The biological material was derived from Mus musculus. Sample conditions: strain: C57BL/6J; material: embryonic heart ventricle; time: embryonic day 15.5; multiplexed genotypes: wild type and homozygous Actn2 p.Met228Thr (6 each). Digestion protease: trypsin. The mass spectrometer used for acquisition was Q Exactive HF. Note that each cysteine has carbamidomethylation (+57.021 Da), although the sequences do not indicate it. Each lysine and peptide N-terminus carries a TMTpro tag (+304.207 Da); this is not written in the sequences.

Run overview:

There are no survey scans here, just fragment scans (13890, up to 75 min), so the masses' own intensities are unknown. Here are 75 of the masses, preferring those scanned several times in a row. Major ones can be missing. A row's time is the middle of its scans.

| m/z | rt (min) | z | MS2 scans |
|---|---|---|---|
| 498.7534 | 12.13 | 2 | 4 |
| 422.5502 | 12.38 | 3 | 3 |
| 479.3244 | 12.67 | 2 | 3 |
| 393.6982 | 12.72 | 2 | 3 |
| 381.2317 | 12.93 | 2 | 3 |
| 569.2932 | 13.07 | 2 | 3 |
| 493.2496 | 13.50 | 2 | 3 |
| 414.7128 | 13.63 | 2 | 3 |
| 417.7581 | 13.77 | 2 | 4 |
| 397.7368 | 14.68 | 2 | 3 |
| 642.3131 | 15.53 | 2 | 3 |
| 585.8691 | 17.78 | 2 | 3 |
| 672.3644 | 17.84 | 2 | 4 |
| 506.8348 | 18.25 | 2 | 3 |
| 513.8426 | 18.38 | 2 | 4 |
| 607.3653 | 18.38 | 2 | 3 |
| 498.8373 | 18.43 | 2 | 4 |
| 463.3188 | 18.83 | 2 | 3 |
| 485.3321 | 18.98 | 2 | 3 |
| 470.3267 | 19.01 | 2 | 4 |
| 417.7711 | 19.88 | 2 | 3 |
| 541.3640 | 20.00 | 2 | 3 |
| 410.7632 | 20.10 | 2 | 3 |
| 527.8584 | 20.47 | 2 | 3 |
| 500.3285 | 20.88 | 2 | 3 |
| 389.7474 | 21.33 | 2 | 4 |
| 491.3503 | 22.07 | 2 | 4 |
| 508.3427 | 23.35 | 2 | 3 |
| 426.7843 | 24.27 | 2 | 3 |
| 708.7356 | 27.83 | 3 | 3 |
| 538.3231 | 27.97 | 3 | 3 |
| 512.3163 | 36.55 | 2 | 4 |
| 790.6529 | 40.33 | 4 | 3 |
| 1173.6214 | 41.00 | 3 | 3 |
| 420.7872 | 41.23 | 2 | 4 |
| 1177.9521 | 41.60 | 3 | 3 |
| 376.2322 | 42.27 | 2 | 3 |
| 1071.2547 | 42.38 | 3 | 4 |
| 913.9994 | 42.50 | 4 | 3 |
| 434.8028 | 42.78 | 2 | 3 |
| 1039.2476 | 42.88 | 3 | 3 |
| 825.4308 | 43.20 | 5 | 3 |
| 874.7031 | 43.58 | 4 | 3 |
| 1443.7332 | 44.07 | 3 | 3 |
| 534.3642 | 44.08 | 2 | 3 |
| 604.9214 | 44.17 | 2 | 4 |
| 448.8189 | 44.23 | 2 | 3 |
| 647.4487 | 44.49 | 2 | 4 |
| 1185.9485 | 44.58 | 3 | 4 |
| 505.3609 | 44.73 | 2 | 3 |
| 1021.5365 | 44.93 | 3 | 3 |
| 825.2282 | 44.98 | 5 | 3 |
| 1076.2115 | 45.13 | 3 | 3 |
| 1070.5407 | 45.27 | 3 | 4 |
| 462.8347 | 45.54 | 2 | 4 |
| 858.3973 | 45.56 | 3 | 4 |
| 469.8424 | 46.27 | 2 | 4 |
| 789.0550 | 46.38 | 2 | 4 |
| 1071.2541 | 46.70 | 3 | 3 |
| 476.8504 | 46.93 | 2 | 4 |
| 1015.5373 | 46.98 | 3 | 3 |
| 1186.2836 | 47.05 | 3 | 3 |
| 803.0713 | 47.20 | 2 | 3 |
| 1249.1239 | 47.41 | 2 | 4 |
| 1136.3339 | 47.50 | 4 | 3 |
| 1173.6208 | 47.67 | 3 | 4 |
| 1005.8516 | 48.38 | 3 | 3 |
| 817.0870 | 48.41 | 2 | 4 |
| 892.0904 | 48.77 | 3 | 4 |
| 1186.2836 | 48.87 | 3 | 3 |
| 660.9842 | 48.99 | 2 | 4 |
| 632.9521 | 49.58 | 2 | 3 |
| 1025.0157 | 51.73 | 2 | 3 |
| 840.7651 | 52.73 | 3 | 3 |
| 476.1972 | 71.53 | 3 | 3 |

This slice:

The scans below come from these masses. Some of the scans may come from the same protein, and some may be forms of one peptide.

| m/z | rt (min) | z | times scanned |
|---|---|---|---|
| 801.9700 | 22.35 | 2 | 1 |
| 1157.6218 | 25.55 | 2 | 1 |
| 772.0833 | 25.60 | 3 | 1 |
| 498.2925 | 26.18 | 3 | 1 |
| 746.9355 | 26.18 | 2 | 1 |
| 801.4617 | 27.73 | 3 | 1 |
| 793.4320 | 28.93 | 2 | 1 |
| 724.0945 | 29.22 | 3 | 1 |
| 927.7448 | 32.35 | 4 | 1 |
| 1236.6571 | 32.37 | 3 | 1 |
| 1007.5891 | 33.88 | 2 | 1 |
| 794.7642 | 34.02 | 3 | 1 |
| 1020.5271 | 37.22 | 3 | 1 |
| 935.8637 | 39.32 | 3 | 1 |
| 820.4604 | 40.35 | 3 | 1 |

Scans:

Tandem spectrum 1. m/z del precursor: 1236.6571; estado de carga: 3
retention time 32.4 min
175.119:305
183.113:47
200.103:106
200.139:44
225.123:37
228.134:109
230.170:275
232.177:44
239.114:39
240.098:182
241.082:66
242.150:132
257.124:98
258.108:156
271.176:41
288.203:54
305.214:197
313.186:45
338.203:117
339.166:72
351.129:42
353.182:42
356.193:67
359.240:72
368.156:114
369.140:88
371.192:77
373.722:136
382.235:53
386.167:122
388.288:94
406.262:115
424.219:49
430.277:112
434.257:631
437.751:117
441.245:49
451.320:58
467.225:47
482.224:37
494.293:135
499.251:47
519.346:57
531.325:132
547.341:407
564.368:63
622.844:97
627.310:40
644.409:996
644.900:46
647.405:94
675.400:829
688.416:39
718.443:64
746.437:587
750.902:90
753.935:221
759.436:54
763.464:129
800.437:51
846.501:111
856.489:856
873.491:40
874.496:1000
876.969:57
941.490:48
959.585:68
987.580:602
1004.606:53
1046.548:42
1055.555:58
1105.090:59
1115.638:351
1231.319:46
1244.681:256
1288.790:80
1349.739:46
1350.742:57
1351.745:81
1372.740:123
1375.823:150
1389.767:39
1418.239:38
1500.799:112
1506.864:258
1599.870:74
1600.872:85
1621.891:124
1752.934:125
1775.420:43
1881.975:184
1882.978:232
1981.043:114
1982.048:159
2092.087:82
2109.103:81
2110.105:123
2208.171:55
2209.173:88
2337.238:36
Proposed peptide: ELQAQLQEQQVQVEMDMSKPDLTAALR
Chance of being right: 99%
Identified fragments: b5+ 874.50, y6+ 644.41, y8+ 856.49, b3+ 675.40, b1+ 434.26, b6+ 987.58, b4+ 746.44, b2+ 547.34, b7+ 1115.64, y1+ 175.12, y11+ 1506.86, b8+ 1244.68, y14+ isotope 1882.98, y11++ 753.94, cleaved tag 305.21, y14+ 1881.98, internal QE-H2O 240.10, y15+ isotope 1982.05, internal QE 258.11, y10+ 1375.82, y5+ 531.33, internal LQ 242.15, y13+ 1752.93, y12+ 1621.89, b9+ 1372.74, y16+ isotope 2110.11, internal QEQ 386.17, a1+ 406.26, internal QEQ-H2O 368.16, y15+ 1981.04, b10+ 1500.80, y4+ 430.28, a5+ 846.50, internal QV 228.13, internal QA 200.10, internal QQ 257.12, a3+ 647.41, y17+ isotope 2209.17, b11+ isotope 1600.87, y16-NH3+ 2092.09, y16+ 2109.10, y9+ 1288.79, internal LQE 371.19, b11+ 1599.87, y3+ 359.24, a6+ 959.59, internal QQV 356.19, a4+ 718.44, y13++ 876.97, a2+ 519.35, y17+ 2208.17, y7+ 759.44, y2+ 288.20, internal LQAQ 441.25, y14++ 941.49, internal QLQE 499.25, y9++ 644.90, internal LQA 313.19, internal QV-CO 200.14, y16-NH3++ 1046.55, internal LQE-H2O 353.18, y2-NH3+ 271.18, y10++ 688.42, b19-NH3++ 1418.24

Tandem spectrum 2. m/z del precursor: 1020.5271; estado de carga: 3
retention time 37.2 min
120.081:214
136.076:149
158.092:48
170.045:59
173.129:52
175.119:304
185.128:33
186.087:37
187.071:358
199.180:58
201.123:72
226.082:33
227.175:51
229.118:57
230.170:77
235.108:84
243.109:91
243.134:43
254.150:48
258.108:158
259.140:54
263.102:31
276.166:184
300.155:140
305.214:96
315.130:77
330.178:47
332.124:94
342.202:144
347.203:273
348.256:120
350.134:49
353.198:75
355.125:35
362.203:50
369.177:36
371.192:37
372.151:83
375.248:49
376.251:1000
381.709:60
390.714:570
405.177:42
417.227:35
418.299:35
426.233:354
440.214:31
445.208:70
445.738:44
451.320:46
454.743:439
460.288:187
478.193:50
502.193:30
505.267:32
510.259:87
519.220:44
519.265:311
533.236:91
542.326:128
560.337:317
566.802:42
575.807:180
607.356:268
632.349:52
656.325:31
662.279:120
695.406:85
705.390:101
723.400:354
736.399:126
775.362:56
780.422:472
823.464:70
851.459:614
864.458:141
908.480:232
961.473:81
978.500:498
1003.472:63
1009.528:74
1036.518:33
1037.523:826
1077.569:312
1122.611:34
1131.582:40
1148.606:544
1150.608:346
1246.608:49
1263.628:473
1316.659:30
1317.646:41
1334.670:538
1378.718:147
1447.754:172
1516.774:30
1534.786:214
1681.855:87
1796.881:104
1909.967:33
Proposed peptide: APSYGAGELLDFSLADAVNQEFLATR
Chance of being right: 99%
Identified fragments: b1+ 376.25, b8+ 1037.52, b6+ 851.46, y10+ 1148.61, y12+ 1334.67, y8+ 978.50, y11+ 1263.63, b5+ 780.42, internal GE 187.07, b4+ 723.40, b9+ 1150.61, b3+ 560.34, y9+ 1077.57, y1+ 175.12, y3+ 347.20, y5+ 607.36, b7+ 908.48, immonium F 120.08, y14+ 1534.79, y4+ 460.29, y2+ 276.17, y13+ 1447.75, internal QE 258.11, immonium Y 136.08, b11+ 1378.72, internal LLD 342.20, y7+ 864.46, internal GEL 300.16, b3-H2O+ 542.33, y6+ 736.40, a1+ 348.26, y16+ 1796.88, b4-H2O+ 705.39, cleaved tag 305.21, internal DFS-H2O 332.12, internal NQ 243.11, internal PSYGAG 533.24, y15+ 1681.86, a4+ 695.41, internal FS 235.11, internal NQE 372.15, y8-NH3+ 961.47, internal GAGE 315.13, a8+ 1009.53, internal SL 201.12, a6+ 823.46, internal LL-CO 199.18, internal LD 229.12, y2-NH3+ 259.14, internal SL-CO 173.13, internal LL 227.18, internal DFS 350.13, y11-NH3+ 1246.61, y1-NH3+ 158.09, y3-NH3+ 330.18, internal NQEF 519.22, internal EL 243.13, internal QEF 405.18, y12-NH3+ 1317.65, y10-NH3+ 1131.58, internal GAG 186.09, internal AGEL 371.19, a9+ 1122.61, y17+ 1909.97, internal LA 185.13, internal DF 263.10, y14-H2O+ 1516.77, y12-H2O+ 1316.66

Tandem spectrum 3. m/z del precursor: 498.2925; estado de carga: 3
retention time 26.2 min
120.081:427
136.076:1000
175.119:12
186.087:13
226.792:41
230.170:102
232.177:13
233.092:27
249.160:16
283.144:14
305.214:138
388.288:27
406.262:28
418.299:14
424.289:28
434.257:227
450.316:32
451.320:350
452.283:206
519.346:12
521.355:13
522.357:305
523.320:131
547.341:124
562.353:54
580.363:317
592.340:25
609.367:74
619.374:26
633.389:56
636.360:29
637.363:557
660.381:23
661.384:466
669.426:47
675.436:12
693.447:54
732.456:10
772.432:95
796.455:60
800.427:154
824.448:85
Proposed peptide: FANYIEK
Chance of being right: 99%
Identified fragments: immonium Y 136.08, b3+ 637.36, immonium F 120.08, y1+ 451.32, y2+ 580.36, b1+ 452.28, b4+ 800.43, cleaved tag 305.21, b2+ 523.32, a4+ 772.43, a3+ 609.37, y2-H2O+ 562.35, y3+ 693.45, a1+ 424.29, internal AN 186.09, y3-H2O+ 675.44

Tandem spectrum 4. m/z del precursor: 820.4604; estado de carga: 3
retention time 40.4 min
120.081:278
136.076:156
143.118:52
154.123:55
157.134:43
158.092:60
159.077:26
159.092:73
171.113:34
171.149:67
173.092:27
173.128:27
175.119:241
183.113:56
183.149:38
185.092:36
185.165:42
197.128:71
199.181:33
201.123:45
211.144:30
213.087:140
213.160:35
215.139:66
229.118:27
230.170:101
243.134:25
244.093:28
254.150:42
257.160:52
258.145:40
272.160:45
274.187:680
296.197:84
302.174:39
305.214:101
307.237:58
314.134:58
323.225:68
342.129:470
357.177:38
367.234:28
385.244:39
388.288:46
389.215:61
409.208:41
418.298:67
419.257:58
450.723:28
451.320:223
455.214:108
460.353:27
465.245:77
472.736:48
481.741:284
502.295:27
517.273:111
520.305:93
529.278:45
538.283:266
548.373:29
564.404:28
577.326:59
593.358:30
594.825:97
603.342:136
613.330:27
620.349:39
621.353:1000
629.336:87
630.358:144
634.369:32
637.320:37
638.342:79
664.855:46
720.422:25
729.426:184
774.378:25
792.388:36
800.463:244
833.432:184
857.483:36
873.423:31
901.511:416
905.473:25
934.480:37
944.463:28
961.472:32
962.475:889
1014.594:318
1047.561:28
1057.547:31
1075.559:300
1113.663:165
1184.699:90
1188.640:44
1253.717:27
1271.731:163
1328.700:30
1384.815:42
Proposed peptide: NTTPDELLSAVLTAVLQDVR
Chance of being right: 99%
Identified fragments: b3+ 621.35, b6+ 962.48, y2+ 274.19, internal PDE 342.13, y8+ 901.51, y9+ 1014.59, b7+ 1075.56, y7+ 800.46, y1+ 175.12, b5+ 833.43, y6+ 729.43, y10+ 1113.66, y12+ 1271.73, y5+ 630.36, internal PD 213.09, b3-H2O+ 603.34, y4+ 517.27, internal PDEL 455.21, cleaved tag 305.21, b2+ 520.31, y11+ 1184.70, internal LT-H2O 197.13, internal LT 215.14, y3+ 389.22, y1-NH3+ 158.09, internal TPD 314.13, b1+ 419.26, internal LS-H2O 183.11, internal AV-CO 143.12, y2-NH3+ 257.16, internal LS 201.12, internal LSA 272.16, b8+ 1188.64, y13+ 1384.82, internal LSA-H2O 254.15, internal VL-CO 185.17, internal SAV 258.15, internal LLSA 385.24, internal LQD 357.18, a6+ 934.48, internal PD-CO 185.09, internal VL 213.16, internal AV 171.11, b7-H2O+ 1057.55, b10-H2O+ 1328.70, a3+ 593.36, a7+ 1047.56, internal QD 244.09, b6-H2O+ 944.46, y5-NH3+ 613.33, b2-H2O+ 502.30, internal LS-CO 173.13, y12-H2O+ 1253.72, internal TA 173.09, internal SA 159.08, internal EL 243.13

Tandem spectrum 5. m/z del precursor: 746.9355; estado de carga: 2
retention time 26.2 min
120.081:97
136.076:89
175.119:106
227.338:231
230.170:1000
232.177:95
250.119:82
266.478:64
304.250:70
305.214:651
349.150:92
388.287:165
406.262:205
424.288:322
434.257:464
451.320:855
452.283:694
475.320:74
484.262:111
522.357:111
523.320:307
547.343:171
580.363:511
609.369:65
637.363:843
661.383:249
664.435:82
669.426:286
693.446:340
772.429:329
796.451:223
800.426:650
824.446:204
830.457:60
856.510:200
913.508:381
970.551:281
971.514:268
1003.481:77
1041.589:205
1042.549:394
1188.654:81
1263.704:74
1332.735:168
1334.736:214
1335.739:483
The same neutral mass as scan 3, at another charge and at about the same time. The peaks in common include scan 3's b1+, b2+, b3+, b4+, y1+, y2+ and y3+.
Proposed peptide: FANYIEK
Chance of being right: 99%
Identified fragments: y1+ 451.32, b3+ 637.36, b1+ 452.28, cleaved tag 305.21, b4+ 800.43, y2+ 580.36, b6+ 1042.55, b5+ 913.51, y3+ 693.45, a4+ 772.43, a1+ 424.29, b2+ 523.32, y5+ 970.55, y6+ 1041.59, y4+ 856.51, immonium F 120.08, internal ANY 349.15, immonium Y 136.08, a3+ 609.37

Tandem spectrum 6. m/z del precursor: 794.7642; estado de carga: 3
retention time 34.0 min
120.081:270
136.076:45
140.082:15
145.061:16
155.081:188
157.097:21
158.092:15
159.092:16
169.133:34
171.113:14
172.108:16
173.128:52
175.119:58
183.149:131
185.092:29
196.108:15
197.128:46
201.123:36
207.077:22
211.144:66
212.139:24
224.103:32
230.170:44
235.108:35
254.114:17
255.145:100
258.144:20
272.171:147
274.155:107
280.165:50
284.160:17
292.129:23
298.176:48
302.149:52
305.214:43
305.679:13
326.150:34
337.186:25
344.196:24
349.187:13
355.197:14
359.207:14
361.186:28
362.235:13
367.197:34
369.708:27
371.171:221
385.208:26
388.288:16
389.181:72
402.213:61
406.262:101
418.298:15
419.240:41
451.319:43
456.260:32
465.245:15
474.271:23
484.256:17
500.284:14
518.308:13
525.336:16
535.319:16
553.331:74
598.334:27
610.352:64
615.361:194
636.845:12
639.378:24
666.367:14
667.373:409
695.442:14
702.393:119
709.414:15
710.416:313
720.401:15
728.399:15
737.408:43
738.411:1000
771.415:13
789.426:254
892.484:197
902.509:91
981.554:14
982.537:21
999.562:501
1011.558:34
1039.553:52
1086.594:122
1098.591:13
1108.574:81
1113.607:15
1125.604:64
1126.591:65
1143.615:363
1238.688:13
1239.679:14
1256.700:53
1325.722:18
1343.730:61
Proposed peptide: TFGGAPGFSLGSPLSSPVFPR
Chance of being right: 99%
Identified fragments: b5+ 738.41, y9+ 999.56, b4+ 667.37, y11+ 1143.62, a5+ 710.42, immonium F 120.08, y7+ 789.43, b7+ 892.48, y5+ 615.36, internal PG 155.08, y2+ 272.17, internal PL-CO 183.15, y10+ 1086.59, y6+ 702.39, b1+ 406.26, y2-NH3+ 255.15, y8+ 902.51, b9-H2O+ 1108.57, b2+ 553.33, internal PGFS 389.18, internal PL 211.14, b9+ 1126.59, y11-H2O+ 1125.60, b3+ 610.35, y3-NH3+ 402.21, y13+ 1343.73, y1+ 175.12, y12+ 1256.70, b8+ 1039.55, internal SL-CO 173.13, internal PGF 302.15, internal SPL-H2O 280.17, internal SPL 298.18, internal PV 197.13, cleaved tag 305.21, y3+ 419.24, internal SL 201.12, internal FS 235.11, internal PV-CO 169.13, a8+ 1011.56, internal SP 185.09, y5-NH3+ 598.33, internal SPLS 385.21, internal PVF 344.20, a4+ 639.38, internal GFS 292.13, internal SP-CO 157.10, y9-NH3+ 982.54, internal SLG 258.14, y13-H2O+ 1325.72, internal SPV 284.16, internal GS 145.06, a2+ 525.34, b2-H2O+ 535.32, y1-NH3+ 158.09, b5-H2O+ 720.40, b10+ 1239.68, y9++ 500.28, y9-H2O+ 981.55, internal LG 171.11, internal LGSP 355.20, y7-H2O+ 771.42, y12-H2O+ 1238.69, a9+ 1098.59, y4+ 518.31

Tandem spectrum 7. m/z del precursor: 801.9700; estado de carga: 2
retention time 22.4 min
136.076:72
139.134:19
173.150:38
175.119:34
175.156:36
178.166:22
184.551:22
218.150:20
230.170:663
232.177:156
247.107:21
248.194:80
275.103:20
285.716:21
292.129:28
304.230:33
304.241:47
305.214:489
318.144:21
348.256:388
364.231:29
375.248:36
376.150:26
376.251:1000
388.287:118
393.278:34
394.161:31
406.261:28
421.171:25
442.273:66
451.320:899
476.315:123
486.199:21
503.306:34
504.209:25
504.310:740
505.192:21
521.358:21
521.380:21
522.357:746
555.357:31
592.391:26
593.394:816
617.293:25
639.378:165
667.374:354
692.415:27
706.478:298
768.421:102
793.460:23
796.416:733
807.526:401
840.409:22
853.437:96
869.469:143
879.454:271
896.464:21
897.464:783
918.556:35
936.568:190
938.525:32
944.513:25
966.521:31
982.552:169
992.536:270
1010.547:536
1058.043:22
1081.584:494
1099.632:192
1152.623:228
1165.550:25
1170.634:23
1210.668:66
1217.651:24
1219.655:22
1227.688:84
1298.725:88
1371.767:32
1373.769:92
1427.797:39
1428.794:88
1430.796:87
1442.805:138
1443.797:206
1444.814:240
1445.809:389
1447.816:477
Proposed peptide: AQYETIAAK
Chance of being right: 99%
Identified fragments: b1+ 376.25, y1+ 451.32, y3+ 593.39, b5+ 897.46, y2+ 522.36, b2+ 504.31, b4+ 796.42, b6+ 1010.55, b7+ 1081.58, cleaved tag 305.21, y5+ 807.53, a1+ 348.26, b3+ 667.37, y4+ 706.48, b5-H2O+ 879.45, b6-H2O+ 992.54, b8+ 1152.62, y7+ 1099.63, y6+ 936.57, a6+ 982.55, a3+ 639.38, a5+ 869.47, a2+ 476.32, a4+ 768.42, y8+ 1227.69, immonium Y 136.08, y8-NH3+ 1210.67, y6-H2O+ 918.56, internal YET 394.16, internal QY 292.13, internal YET-H2O 376.15, internal QYE 421.17, precursor-NH3++ 793.46

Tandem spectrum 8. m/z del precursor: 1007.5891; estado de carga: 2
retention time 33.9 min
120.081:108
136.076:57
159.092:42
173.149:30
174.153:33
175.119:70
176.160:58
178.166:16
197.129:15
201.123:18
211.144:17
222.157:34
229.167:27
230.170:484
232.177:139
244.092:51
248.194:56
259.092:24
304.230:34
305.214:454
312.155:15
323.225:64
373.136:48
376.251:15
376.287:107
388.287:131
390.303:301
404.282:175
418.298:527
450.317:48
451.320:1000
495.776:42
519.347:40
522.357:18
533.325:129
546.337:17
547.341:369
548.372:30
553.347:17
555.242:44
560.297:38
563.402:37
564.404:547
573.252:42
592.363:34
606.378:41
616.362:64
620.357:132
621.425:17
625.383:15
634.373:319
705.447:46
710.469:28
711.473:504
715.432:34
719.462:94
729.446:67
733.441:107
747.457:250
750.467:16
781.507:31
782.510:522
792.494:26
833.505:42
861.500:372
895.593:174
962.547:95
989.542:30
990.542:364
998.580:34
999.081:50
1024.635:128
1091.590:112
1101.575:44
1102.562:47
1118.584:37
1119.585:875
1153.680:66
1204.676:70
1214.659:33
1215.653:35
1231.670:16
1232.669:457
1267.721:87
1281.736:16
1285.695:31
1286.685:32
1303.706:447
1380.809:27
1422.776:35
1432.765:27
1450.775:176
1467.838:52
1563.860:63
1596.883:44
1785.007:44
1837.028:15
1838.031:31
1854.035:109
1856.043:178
Proposed peptide: IESLNEEIAFLK
Chance of being right: 99%
Identified fragments: y1+ 451.32, b7+ 1119.59, y2+ 564.40, b1+ 418.30, y4+ 782.51, y3+ 711.47, b8+ 1232.67, cleaved tag 305.21, b9+ 1303.71, b5+ 861.50, b2+ 547.34, b6+ 990.54, b3+ 634.37, a1+ 390.30, b4+ 747.46, b10+ 1450.78, y5+ 895.59, y6+ 1024.64, a7+ 1091.59, immonium F 120.08, a6+ 962.55, a4+ 719.46, y8+ 1267.72, a8+ 1204.68, b4-H2O+ 729.45, y7+ 1153.68, b3-H2O+ 616.36, b11+ 1563.86, y10+ 1467.84, internal NE 244.09, precursor-NH3++ 999.08, internal NEE 373.14, b7-NH3+ 1102.56, y11+ 1596.88, b7-H2O+ 1101.58, a5+ 833.51, a3+ 606.38, a2+ 519.35, b8-NH3+ 1215.65, a10+ 1422.78, precursor-H2O++ 998.58, b8-H2O+ 1214.66, b9-NH3+ 1286.69, b9-H2O+ 1285.70, y9+ 1380.81, b10-H2O+ 1432.77, internal EE 259.09, internal SL 201.12

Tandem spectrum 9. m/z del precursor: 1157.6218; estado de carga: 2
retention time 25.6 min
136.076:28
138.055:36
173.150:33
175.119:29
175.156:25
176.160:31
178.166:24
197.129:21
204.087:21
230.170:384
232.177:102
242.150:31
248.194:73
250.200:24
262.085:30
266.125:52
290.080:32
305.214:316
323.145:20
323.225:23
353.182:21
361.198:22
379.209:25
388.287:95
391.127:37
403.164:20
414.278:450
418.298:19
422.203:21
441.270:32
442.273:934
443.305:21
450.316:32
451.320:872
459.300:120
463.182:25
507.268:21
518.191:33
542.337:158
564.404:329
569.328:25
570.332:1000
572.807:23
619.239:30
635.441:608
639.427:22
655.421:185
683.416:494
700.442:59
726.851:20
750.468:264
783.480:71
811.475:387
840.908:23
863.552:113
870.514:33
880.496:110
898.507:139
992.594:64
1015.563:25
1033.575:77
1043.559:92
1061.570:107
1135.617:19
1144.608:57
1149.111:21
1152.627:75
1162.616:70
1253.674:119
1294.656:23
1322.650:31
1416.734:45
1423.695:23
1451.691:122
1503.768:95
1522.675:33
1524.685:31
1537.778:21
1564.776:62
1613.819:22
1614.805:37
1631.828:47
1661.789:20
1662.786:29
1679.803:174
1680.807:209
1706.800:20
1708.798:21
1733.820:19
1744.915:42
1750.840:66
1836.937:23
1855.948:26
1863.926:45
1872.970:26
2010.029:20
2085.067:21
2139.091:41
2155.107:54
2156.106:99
Proposed peptide: HQIQSYTCEIDALK
Chance of being right: 99%
Identified fragments: b2+ 570.33, b1+ 442.27, y1+ 451.32, y3+ 635.44, b3+ 683.42, a1+ 414.28, b4+ 811.48, y2+ 564.40, cleaved tag 305.21, y4+ 750.47, b11+ isotope 1680.81, a3+ 655.42, b11+ 1679.80, a2+ 542.34, b5+ 898.51, b9+ 1451.69, y8+ 1253.67, y5+ 863.55, b5-H2O+ 880.50, b6+ 1061.57, y10+ 1503.77, b6-H2O+ 1043.56, a6+ 1033.58, y7+ 1152.63, a4+ 783.48, b7+ 1162.62, b12+ 1750.84, y6+ 992.59, b10+ 1564.78, b7-H2O+ 1144.61, y11+ 1631.83, y9+ 1416.73, b13+ 1863.93, y12+ 1744.92, y11-NH3+ 1614.81, internal TCE 391.13, a5+ 870.51, internal CEID 518.19, internal CE 290.08, internal QI 242.15, b8+ 1322.65, internal TC 262.09, b11-NH3+ 1662.79, immonium Y 136.08, y13-NH3+ 1855.95, y13+ 1872.97, a9+ 1423.70, a8+ 1294.66, b7-H2O++ 572.81, y11-H2O+ 1613.82, precursor-NH3++ 1149.11, b11-H2O+ 1661.79, internal CEI 403.16, b12-NH3+ 1733.82

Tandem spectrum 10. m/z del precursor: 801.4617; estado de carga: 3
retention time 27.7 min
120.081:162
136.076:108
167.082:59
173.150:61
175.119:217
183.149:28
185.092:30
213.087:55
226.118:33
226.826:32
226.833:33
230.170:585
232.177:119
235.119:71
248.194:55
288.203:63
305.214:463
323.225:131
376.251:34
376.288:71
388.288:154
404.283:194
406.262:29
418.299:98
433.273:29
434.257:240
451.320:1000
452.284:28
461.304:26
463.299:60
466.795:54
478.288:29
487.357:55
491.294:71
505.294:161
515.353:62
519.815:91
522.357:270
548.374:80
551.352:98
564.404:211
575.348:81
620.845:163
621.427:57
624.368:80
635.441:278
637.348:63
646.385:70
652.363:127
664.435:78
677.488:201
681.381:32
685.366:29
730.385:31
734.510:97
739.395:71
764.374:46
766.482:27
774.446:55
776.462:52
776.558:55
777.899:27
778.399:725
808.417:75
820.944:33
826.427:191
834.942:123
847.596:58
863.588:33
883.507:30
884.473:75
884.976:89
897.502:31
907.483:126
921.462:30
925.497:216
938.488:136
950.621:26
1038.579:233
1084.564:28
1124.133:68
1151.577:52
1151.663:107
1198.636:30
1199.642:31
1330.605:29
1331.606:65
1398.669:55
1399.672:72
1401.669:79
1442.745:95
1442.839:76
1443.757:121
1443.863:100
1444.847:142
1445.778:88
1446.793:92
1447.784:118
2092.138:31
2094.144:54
Proposed peptide: WKDSDEADLVLAK
Chance of being right: 99%
Identified fragments: y1+ 451.32, b8++ 778.40, cleaved tag 305.21, y3+ 635.44, y2+ 522.36, b9-NH3++ 826.43, b5++ 620.85, b9++ 834.94, y4+ 734.51, b3++ 519.82, b10++ isotope 884.98, b10++ 884.47, b1+ 491.29, a1+ 463.30, y5+ 847.60, b6++ 685.37

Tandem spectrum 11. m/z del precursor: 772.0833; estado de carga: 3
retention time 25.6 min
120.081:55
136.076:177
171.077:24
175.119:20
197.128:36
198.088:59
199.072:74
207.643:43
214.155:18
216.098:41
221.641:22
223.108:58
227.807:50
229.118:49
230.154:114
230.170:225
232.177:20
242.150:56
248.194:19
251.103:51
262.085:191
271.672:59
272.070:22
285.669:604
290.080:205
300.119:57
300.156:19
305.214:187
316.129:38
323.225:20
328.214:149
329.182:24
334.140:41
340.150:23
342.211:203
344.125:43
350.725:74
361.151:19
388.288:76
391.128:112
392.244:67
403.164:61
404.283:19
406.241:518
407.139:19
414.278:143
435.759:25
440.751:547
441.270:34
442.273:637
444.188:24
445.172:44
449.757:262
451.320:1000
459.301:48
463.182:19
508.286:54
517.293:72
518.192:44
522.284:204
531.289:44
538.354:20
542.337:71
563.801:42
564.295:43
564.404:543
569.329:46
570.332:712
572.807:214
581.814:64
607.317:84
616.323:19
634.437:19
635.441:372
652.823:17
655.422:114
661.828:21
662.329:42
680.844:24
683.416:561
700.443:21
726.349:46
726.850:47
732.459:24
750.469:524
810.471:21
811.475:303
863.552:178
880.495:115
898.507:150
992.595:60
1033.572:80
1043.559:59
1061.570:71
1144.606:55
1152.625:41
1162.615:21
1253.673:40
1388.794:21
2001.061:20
Same neutral mass as scan 9, at another charge and at about the same time. The peaks in common include that scan's y1+, y2+, y3+, y4+, y5+, y6+, y7+ and y8+.
Proposed peptide: HQIQSYTCEIDALK
Chance of being right: 99%
Identified fragments: y1+ 451.32, b2+ 570.33, b1+ 442.27, b2++ 285.67, b3+ 683.42, b5-H2O++ 440.75, y2+ 564.40, y4+ 750.47, b4++ 406.24, y3+ 635.44, b4+ 811.48, b5++ 449.76, b7-H2O++ 572.81, internal CE 290.08, b6-H2O++ 522.28, b3++ 342.21, internal TC 262.09, cleaved tag 305.21, y5+ 863.55, immonium Y 136.08, b5+ 898.51, a1+ 414.28, b5-H2O+ 880.50, a3+ 655.42, internal TCE 391.13, a6+ 1033.57, a2+ 542.34, b6+ 1061.57, b7++ 581.81, internal CEI 403.16, y6+ 992.60, b6-H2O+ 1043.56, internal QS-H2O 198.09, internal SY-CO 223.11, internal QI 242.15, b7-H2O+ 1144.61, internal SY 251.10, internal ID 229.12, b9++ isotope 726.85, b9++ 726.35, internal CEID 518.19, b6++ 531.29, internal QS 216.10, y7+ 1152.63, y8+ 1253.67, internal IQS 329.18, y4-H2O+ 732.46, internal CE-H2O 272.07, b1++ 221.64, b8++ 661.83, b7+ 1162.62, internal IDA 300.16, internal QI-CO 214.16, b8-H2O++ 652.82

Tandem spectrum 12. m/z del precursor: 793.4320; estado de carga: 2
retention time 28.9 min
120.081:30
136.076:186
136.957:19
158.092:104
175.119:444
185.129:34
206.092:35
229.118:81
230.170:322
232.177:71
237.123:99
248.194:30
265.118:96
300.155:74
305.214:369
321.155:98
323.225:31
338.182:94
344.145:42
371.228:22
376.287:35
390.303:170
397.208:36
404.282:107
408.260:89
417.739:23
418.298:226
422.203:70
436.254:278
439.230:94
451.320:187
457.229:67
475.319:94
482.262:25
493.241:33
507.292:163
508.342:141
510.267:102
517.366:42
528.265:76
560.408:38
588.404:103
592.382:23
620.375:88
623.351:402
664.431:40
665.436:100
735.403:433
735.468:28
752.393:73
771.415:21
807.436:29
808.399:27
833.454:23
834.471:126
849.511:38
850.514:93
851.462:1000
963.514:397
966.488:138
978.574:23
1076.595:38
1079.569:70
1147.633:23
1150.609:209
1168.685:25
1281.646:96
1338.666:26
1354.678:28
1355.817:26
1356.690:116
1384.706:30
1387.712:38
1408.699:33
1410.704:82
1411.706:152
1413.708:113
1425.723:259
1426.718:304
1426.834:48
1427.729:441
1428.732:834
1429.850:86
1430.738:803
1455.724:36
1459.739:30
Proposed peptide: MALDVEIATYR
Chance of being right: 99%
Identified fragments: y7+ 851.46, y1+ 175.12, b4+ 735.40, y5+ 623.35, b6+ 963.51, cleaved tag 305.21, b1+ 436.25, y10+ 1150.61, immonium Y 136.08, b2+ 507.29, y8+ 966.49, b5+ 834.47, y1-NH3+ 158.09, y4+ 510.27, internal TY-CO 237.12, y2-NH3+ 321.16, internal TY 265.12, y3+ 439.23, y2+ 338.18, a1+ 408.26, b3+ 620.38, internal LD 229.12, internal ALD 300.16, y6+ 752.39, y3-NH3+ 422.20, y9+ 1079.57, internal LDVE 457.23, internal DVE 344.15, b7+ 1076.60, internal AL 185.13, y4-NH3+ 493.24, a3+ 592.38, y7-H2O+ 833.45, b8+ 1147.63

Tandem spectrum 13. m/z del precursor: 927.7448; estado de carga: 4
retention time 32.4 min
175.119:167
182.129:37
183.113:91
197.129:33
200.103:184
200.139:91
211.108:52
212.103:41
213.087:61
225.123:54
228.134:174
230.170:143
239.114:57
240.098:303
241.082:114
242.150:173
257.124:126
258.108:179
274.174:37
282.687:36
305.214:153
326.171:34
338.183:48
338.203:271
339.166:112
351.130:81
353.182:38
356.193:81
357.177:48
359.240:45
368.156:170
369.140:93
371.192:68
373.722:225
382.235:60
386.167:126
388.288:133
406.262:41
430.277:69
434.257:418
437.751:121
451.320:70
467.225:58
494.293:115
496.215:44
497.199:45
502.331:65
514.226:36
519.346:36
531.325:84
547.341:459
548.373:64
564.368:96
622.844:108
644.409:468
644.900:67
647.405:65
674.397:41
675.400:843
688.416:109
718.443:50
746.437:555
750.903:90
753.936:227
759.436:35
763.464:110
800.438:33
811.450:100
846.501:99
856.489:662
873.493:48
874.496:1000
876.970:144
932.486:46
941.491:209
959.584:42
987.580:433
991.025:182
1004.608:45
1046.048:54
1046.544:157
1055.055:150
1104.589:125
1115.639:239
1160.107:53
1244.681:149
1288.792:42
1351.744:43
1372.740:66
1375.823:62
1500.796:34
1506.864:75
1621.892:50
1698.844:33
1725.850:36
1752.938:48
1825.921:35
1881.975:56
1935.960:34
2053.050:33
Same neutral mass as scan 1, in a different charge state and at about the same time. The peaks in common include scan 1's y10++, y11+, y11++, y12+, y13+, y13++, y14+ and y14++.
Proposed peptide: ELQAQLQEQQVQVEMDMSKPDLTAALR
Chance of being right: 99%
Identified fragments: b5+ 874.50, b3+ 675.40, y8+ 856.49, b4+ 746.44, y6+ 644.41, b2+ 547.34, b6+ 987.58, b1+ 434.26, internal QE-H2O 240.10, b7+ 1115.64, y11++ 753.94, y14++ 941.49, internal QA 200.10, y15++ 991.03, internal QE 258.11, internal QV 228.13, internal LQ 242.15, internal QEQ-H2O 368.16, y1+ 175.12, y16-NH3++ 1046.54, cleaved tag 305.21, y16++ 1055.06, b8+ 1244.68, y13++ 876.97, internal QQ 257.12, internal QEQ 386.17, y17++ 1104.59, internal QVE-H2O 339.17, y10++ 688.42, y12++ 811.45, a5+ 846.50, internal QV-CO 200.14, y5+ 531.33, internal QQV 356.19, y11+ 1506.86, y4+ 430.28, internal LQE 371.19, y9++ 644.90, b9+ 1372.74, a3+ 647.41, y10+ 1375.82, internal PD 213.09, y14+ 1881.98, y16-H2O++ 1046.05, y18-NH3++ 1160.11, a4+ 718.44, y12+ 1621.89, internal QVE 357.18, y13+ 1752.94, y14-H2O++ 932.49, y3+ 359.24, a6+ 959.58, y9+ 1288.79, a1+ 406.26, internal LQE-H2O 353.18, a2+ 519.35, internal QEQQ 514.23, y7+ 759.44, b10+ 1500.80, internal PDL 326.17

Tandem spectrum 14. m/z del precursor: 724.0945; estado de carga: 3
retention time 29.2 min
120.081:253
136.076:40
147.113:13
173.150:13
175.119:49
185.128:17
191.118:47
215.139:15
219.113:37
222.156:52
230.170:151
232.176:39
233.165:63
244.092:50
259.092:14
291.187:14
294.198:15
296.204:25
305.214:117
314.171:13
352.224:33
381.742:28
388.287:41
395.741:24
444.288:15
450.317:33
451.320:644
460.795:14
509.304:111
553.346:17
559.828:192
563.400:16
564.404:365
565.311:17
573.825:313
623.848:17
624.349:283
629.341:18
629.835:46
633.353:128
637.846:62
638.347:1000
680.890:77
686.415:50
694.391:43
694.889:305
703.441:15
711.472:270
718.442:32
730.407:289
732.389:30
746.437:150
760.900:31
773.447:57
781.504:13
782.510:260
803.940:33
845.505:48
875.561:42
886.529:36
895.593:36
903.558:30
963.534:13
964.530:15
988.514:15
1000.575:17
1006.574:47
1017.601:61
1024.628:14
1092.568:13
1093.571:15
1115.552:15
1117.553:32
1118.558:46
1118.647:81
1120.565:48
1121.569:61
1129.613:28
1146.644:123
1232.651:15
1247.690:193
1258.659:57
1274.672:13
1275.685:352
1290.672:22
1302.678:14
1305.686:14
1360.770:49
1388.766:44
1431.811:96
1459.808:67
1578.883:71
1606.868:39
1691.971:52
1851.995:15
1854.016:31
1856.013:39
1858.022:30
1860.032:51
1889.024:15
Compared with scan 8, the neutral mass is about 156.10 Da heavier. Recurring here: that scan's y1+, y2+, y3+, y4+, y5+ and y6+. Shifted by that mass: that scan's b2+ to 703.44 (b3+ here), b4+ to 903.56 (b5+ here), b5+ to 1017.60 (b6+ here), b6+ to 1146.64 (b7+ here), b7+ to 1275.69 (b8+ here).
Proposed peptide: RIESLNEEIAFLK
Chance of being right: 99%
Identified fragments: b8++ 638.35, y1+ 451.32, y2+ 564.40, b8+ 1275.69, b7++ 573.83, b9++ 694.89, b10++ 730.41, y3+ 711.47, y4+ 782.51, immonium F 120.08, a8+ 1247.69, b7+ 1146.64, cleaved tag 305.21, b6++ 509.30, a10+ 1431.81, a7+ 1118.65, y11-H2O+ 1578.88, b10+ 1459.81, b6+ 1017.60, b4-NH3+ 773.45, b8-NH3+ 1258.66, internal NE 244.09, b3-NH3+ 686.42, a9+ 1360.77, internal AF-CO 191.12, b8-NH3++ 629.84, b9+ 1388.77, a5+ 875.56, b11+ 1606.87, internal AF 219.11, y5+ 895.59, b5-NH3+ 886.53, b3++ 352.22, b11++ 803.94, b5+ 903.56, b7-NH3+ 1129.61, b4++ 395.74, b8-H2O++ 629.34, b7-NH3++ 565.31, internal IA 185.13, b6-NH3+ 1000.58, b3+ 703.44, y6+ 1024.63, internal EE 259.09, internal EIA 314.17

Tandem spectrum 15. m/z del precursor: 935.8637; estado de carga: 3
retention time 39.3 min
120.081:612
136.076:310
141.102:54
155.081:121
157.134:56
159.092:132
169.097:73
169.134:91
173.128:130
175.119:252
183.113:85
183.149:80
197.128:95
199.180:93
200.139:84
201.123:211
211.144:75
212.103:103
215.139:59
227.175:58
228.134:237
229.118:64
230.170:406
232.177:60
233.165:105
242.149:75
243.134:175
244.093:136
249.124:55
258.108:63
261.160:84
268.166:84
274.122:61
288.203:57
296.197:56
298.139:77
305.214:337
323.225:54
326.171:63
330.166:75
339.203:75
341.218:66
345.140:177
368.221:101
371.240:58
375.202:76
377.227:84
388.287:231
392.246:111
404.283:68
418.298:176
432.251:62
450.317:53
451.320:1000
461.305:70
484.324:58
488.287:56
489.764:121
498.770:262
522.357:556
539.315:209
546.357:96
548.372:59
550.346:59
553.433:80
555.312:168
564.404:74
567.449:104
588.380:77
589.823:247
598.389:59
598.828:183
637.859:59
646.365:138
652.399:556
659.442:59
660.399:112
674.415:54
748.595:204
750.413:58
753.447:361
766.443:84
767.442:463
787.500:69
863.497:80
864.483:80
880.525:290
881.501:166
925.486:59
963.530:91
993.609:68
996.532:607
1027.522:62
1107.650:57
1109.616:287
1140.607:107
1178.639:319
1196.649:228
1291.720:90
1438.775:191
Proposed peptide: SFLTQDLSLEFLNLINMAK
Chance of being right: 99%
Identified fragments: y1+ 451.32, immonium F 120.08, b6+ 996.53, y2+ 522.36, b3+ 652.40, y4+ 767.44, b4+ 753.45, cleaved tag 305.21, b8-H2O+ 1178.64, y5+ 880.53, b7+ 1109.62, internal LN 228.13, b8+ 1196.65, internal LS 201.12, b2+ 539.32, b10+ 1438.78, internal TQD 345.14, internal LE 243.13, b5+ 881.50, internal QD 244.09, internal LS-CO 173.13, b1+ 392.25, internal FL-CO 233.17, internal LT-H2O 197.13, internal LI-CO 199.18, b9-H2O+ 1291.72, internal LS-H2O 183.11, internal LN-CO 200.14, internal FL 261.16, b5-NH3+ 864.48, b5-H2O+ 863.50, internal FLN 375.20, internal SLE 330.17, y6+ 993.61, internal LNL 341.22, internal DL 229.12, y5-NH3++ 432.25, internal LT 215.14, y4-NH3+ 750.41, internal LI 227.18, y7+ 1107.65, internal FLNL 488.29

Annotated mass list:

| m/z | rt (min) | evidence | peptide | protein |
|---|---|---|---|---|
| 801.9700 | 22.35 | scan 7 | AQYETIAAK | Des |
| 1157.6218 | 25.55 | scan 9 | HQIQSYTCEIDALK | Des |
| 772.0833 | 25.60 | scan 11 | HQIQSYTCEIDALK | Des |
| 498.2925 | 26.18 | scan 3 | FANYIEK | Des |
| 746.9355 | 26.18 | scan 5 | FANYIEK | Des |
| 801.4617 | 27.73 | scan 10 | WKDSDEADLVLAK | Cbx3 |
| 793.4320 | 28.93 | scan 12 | MALDVEIATYR | Des |
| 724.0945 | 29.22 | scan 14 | RIESLNEEIAFLK | Des |
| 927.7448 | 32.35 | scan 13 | ELQAQLQEQQVQVEMDMSKPDLTAALR | Des |
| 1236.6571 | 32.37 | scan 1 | ELQAQLQEQQVQVEMDMSKPDLTAALR | Des |
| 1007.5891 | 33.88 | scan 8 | IESLNEEIAFLK | Des |
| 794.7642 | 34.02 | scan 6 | TFGGAPGFSLGSPLSSPVFPR | Des |
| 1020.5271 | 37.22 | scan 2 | APSYGAGELLDFSLADAVNQEFLATR | Des |
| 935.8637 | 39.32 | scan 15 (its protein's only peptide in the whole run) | SFLTQDLSLEFLNLINMAK | Ccdc141 (rests on one peptide) |
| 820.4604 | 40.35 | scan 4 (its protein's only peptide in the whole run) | NTTPDELLSAVLTAVLQDVR | Acaa1a (rests on one peptide) |

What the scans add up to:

- Scans 1, 2, 3, 5, 6, 7, 8, 9, 11, 12, 13 and 14: 9 peptides of Desmin (Des, P31001). These scans cover residues 17-37, 79-104, 118-124, 227-239, 248-274, 278-286, 325-338 and 395-405 of its 469 residues.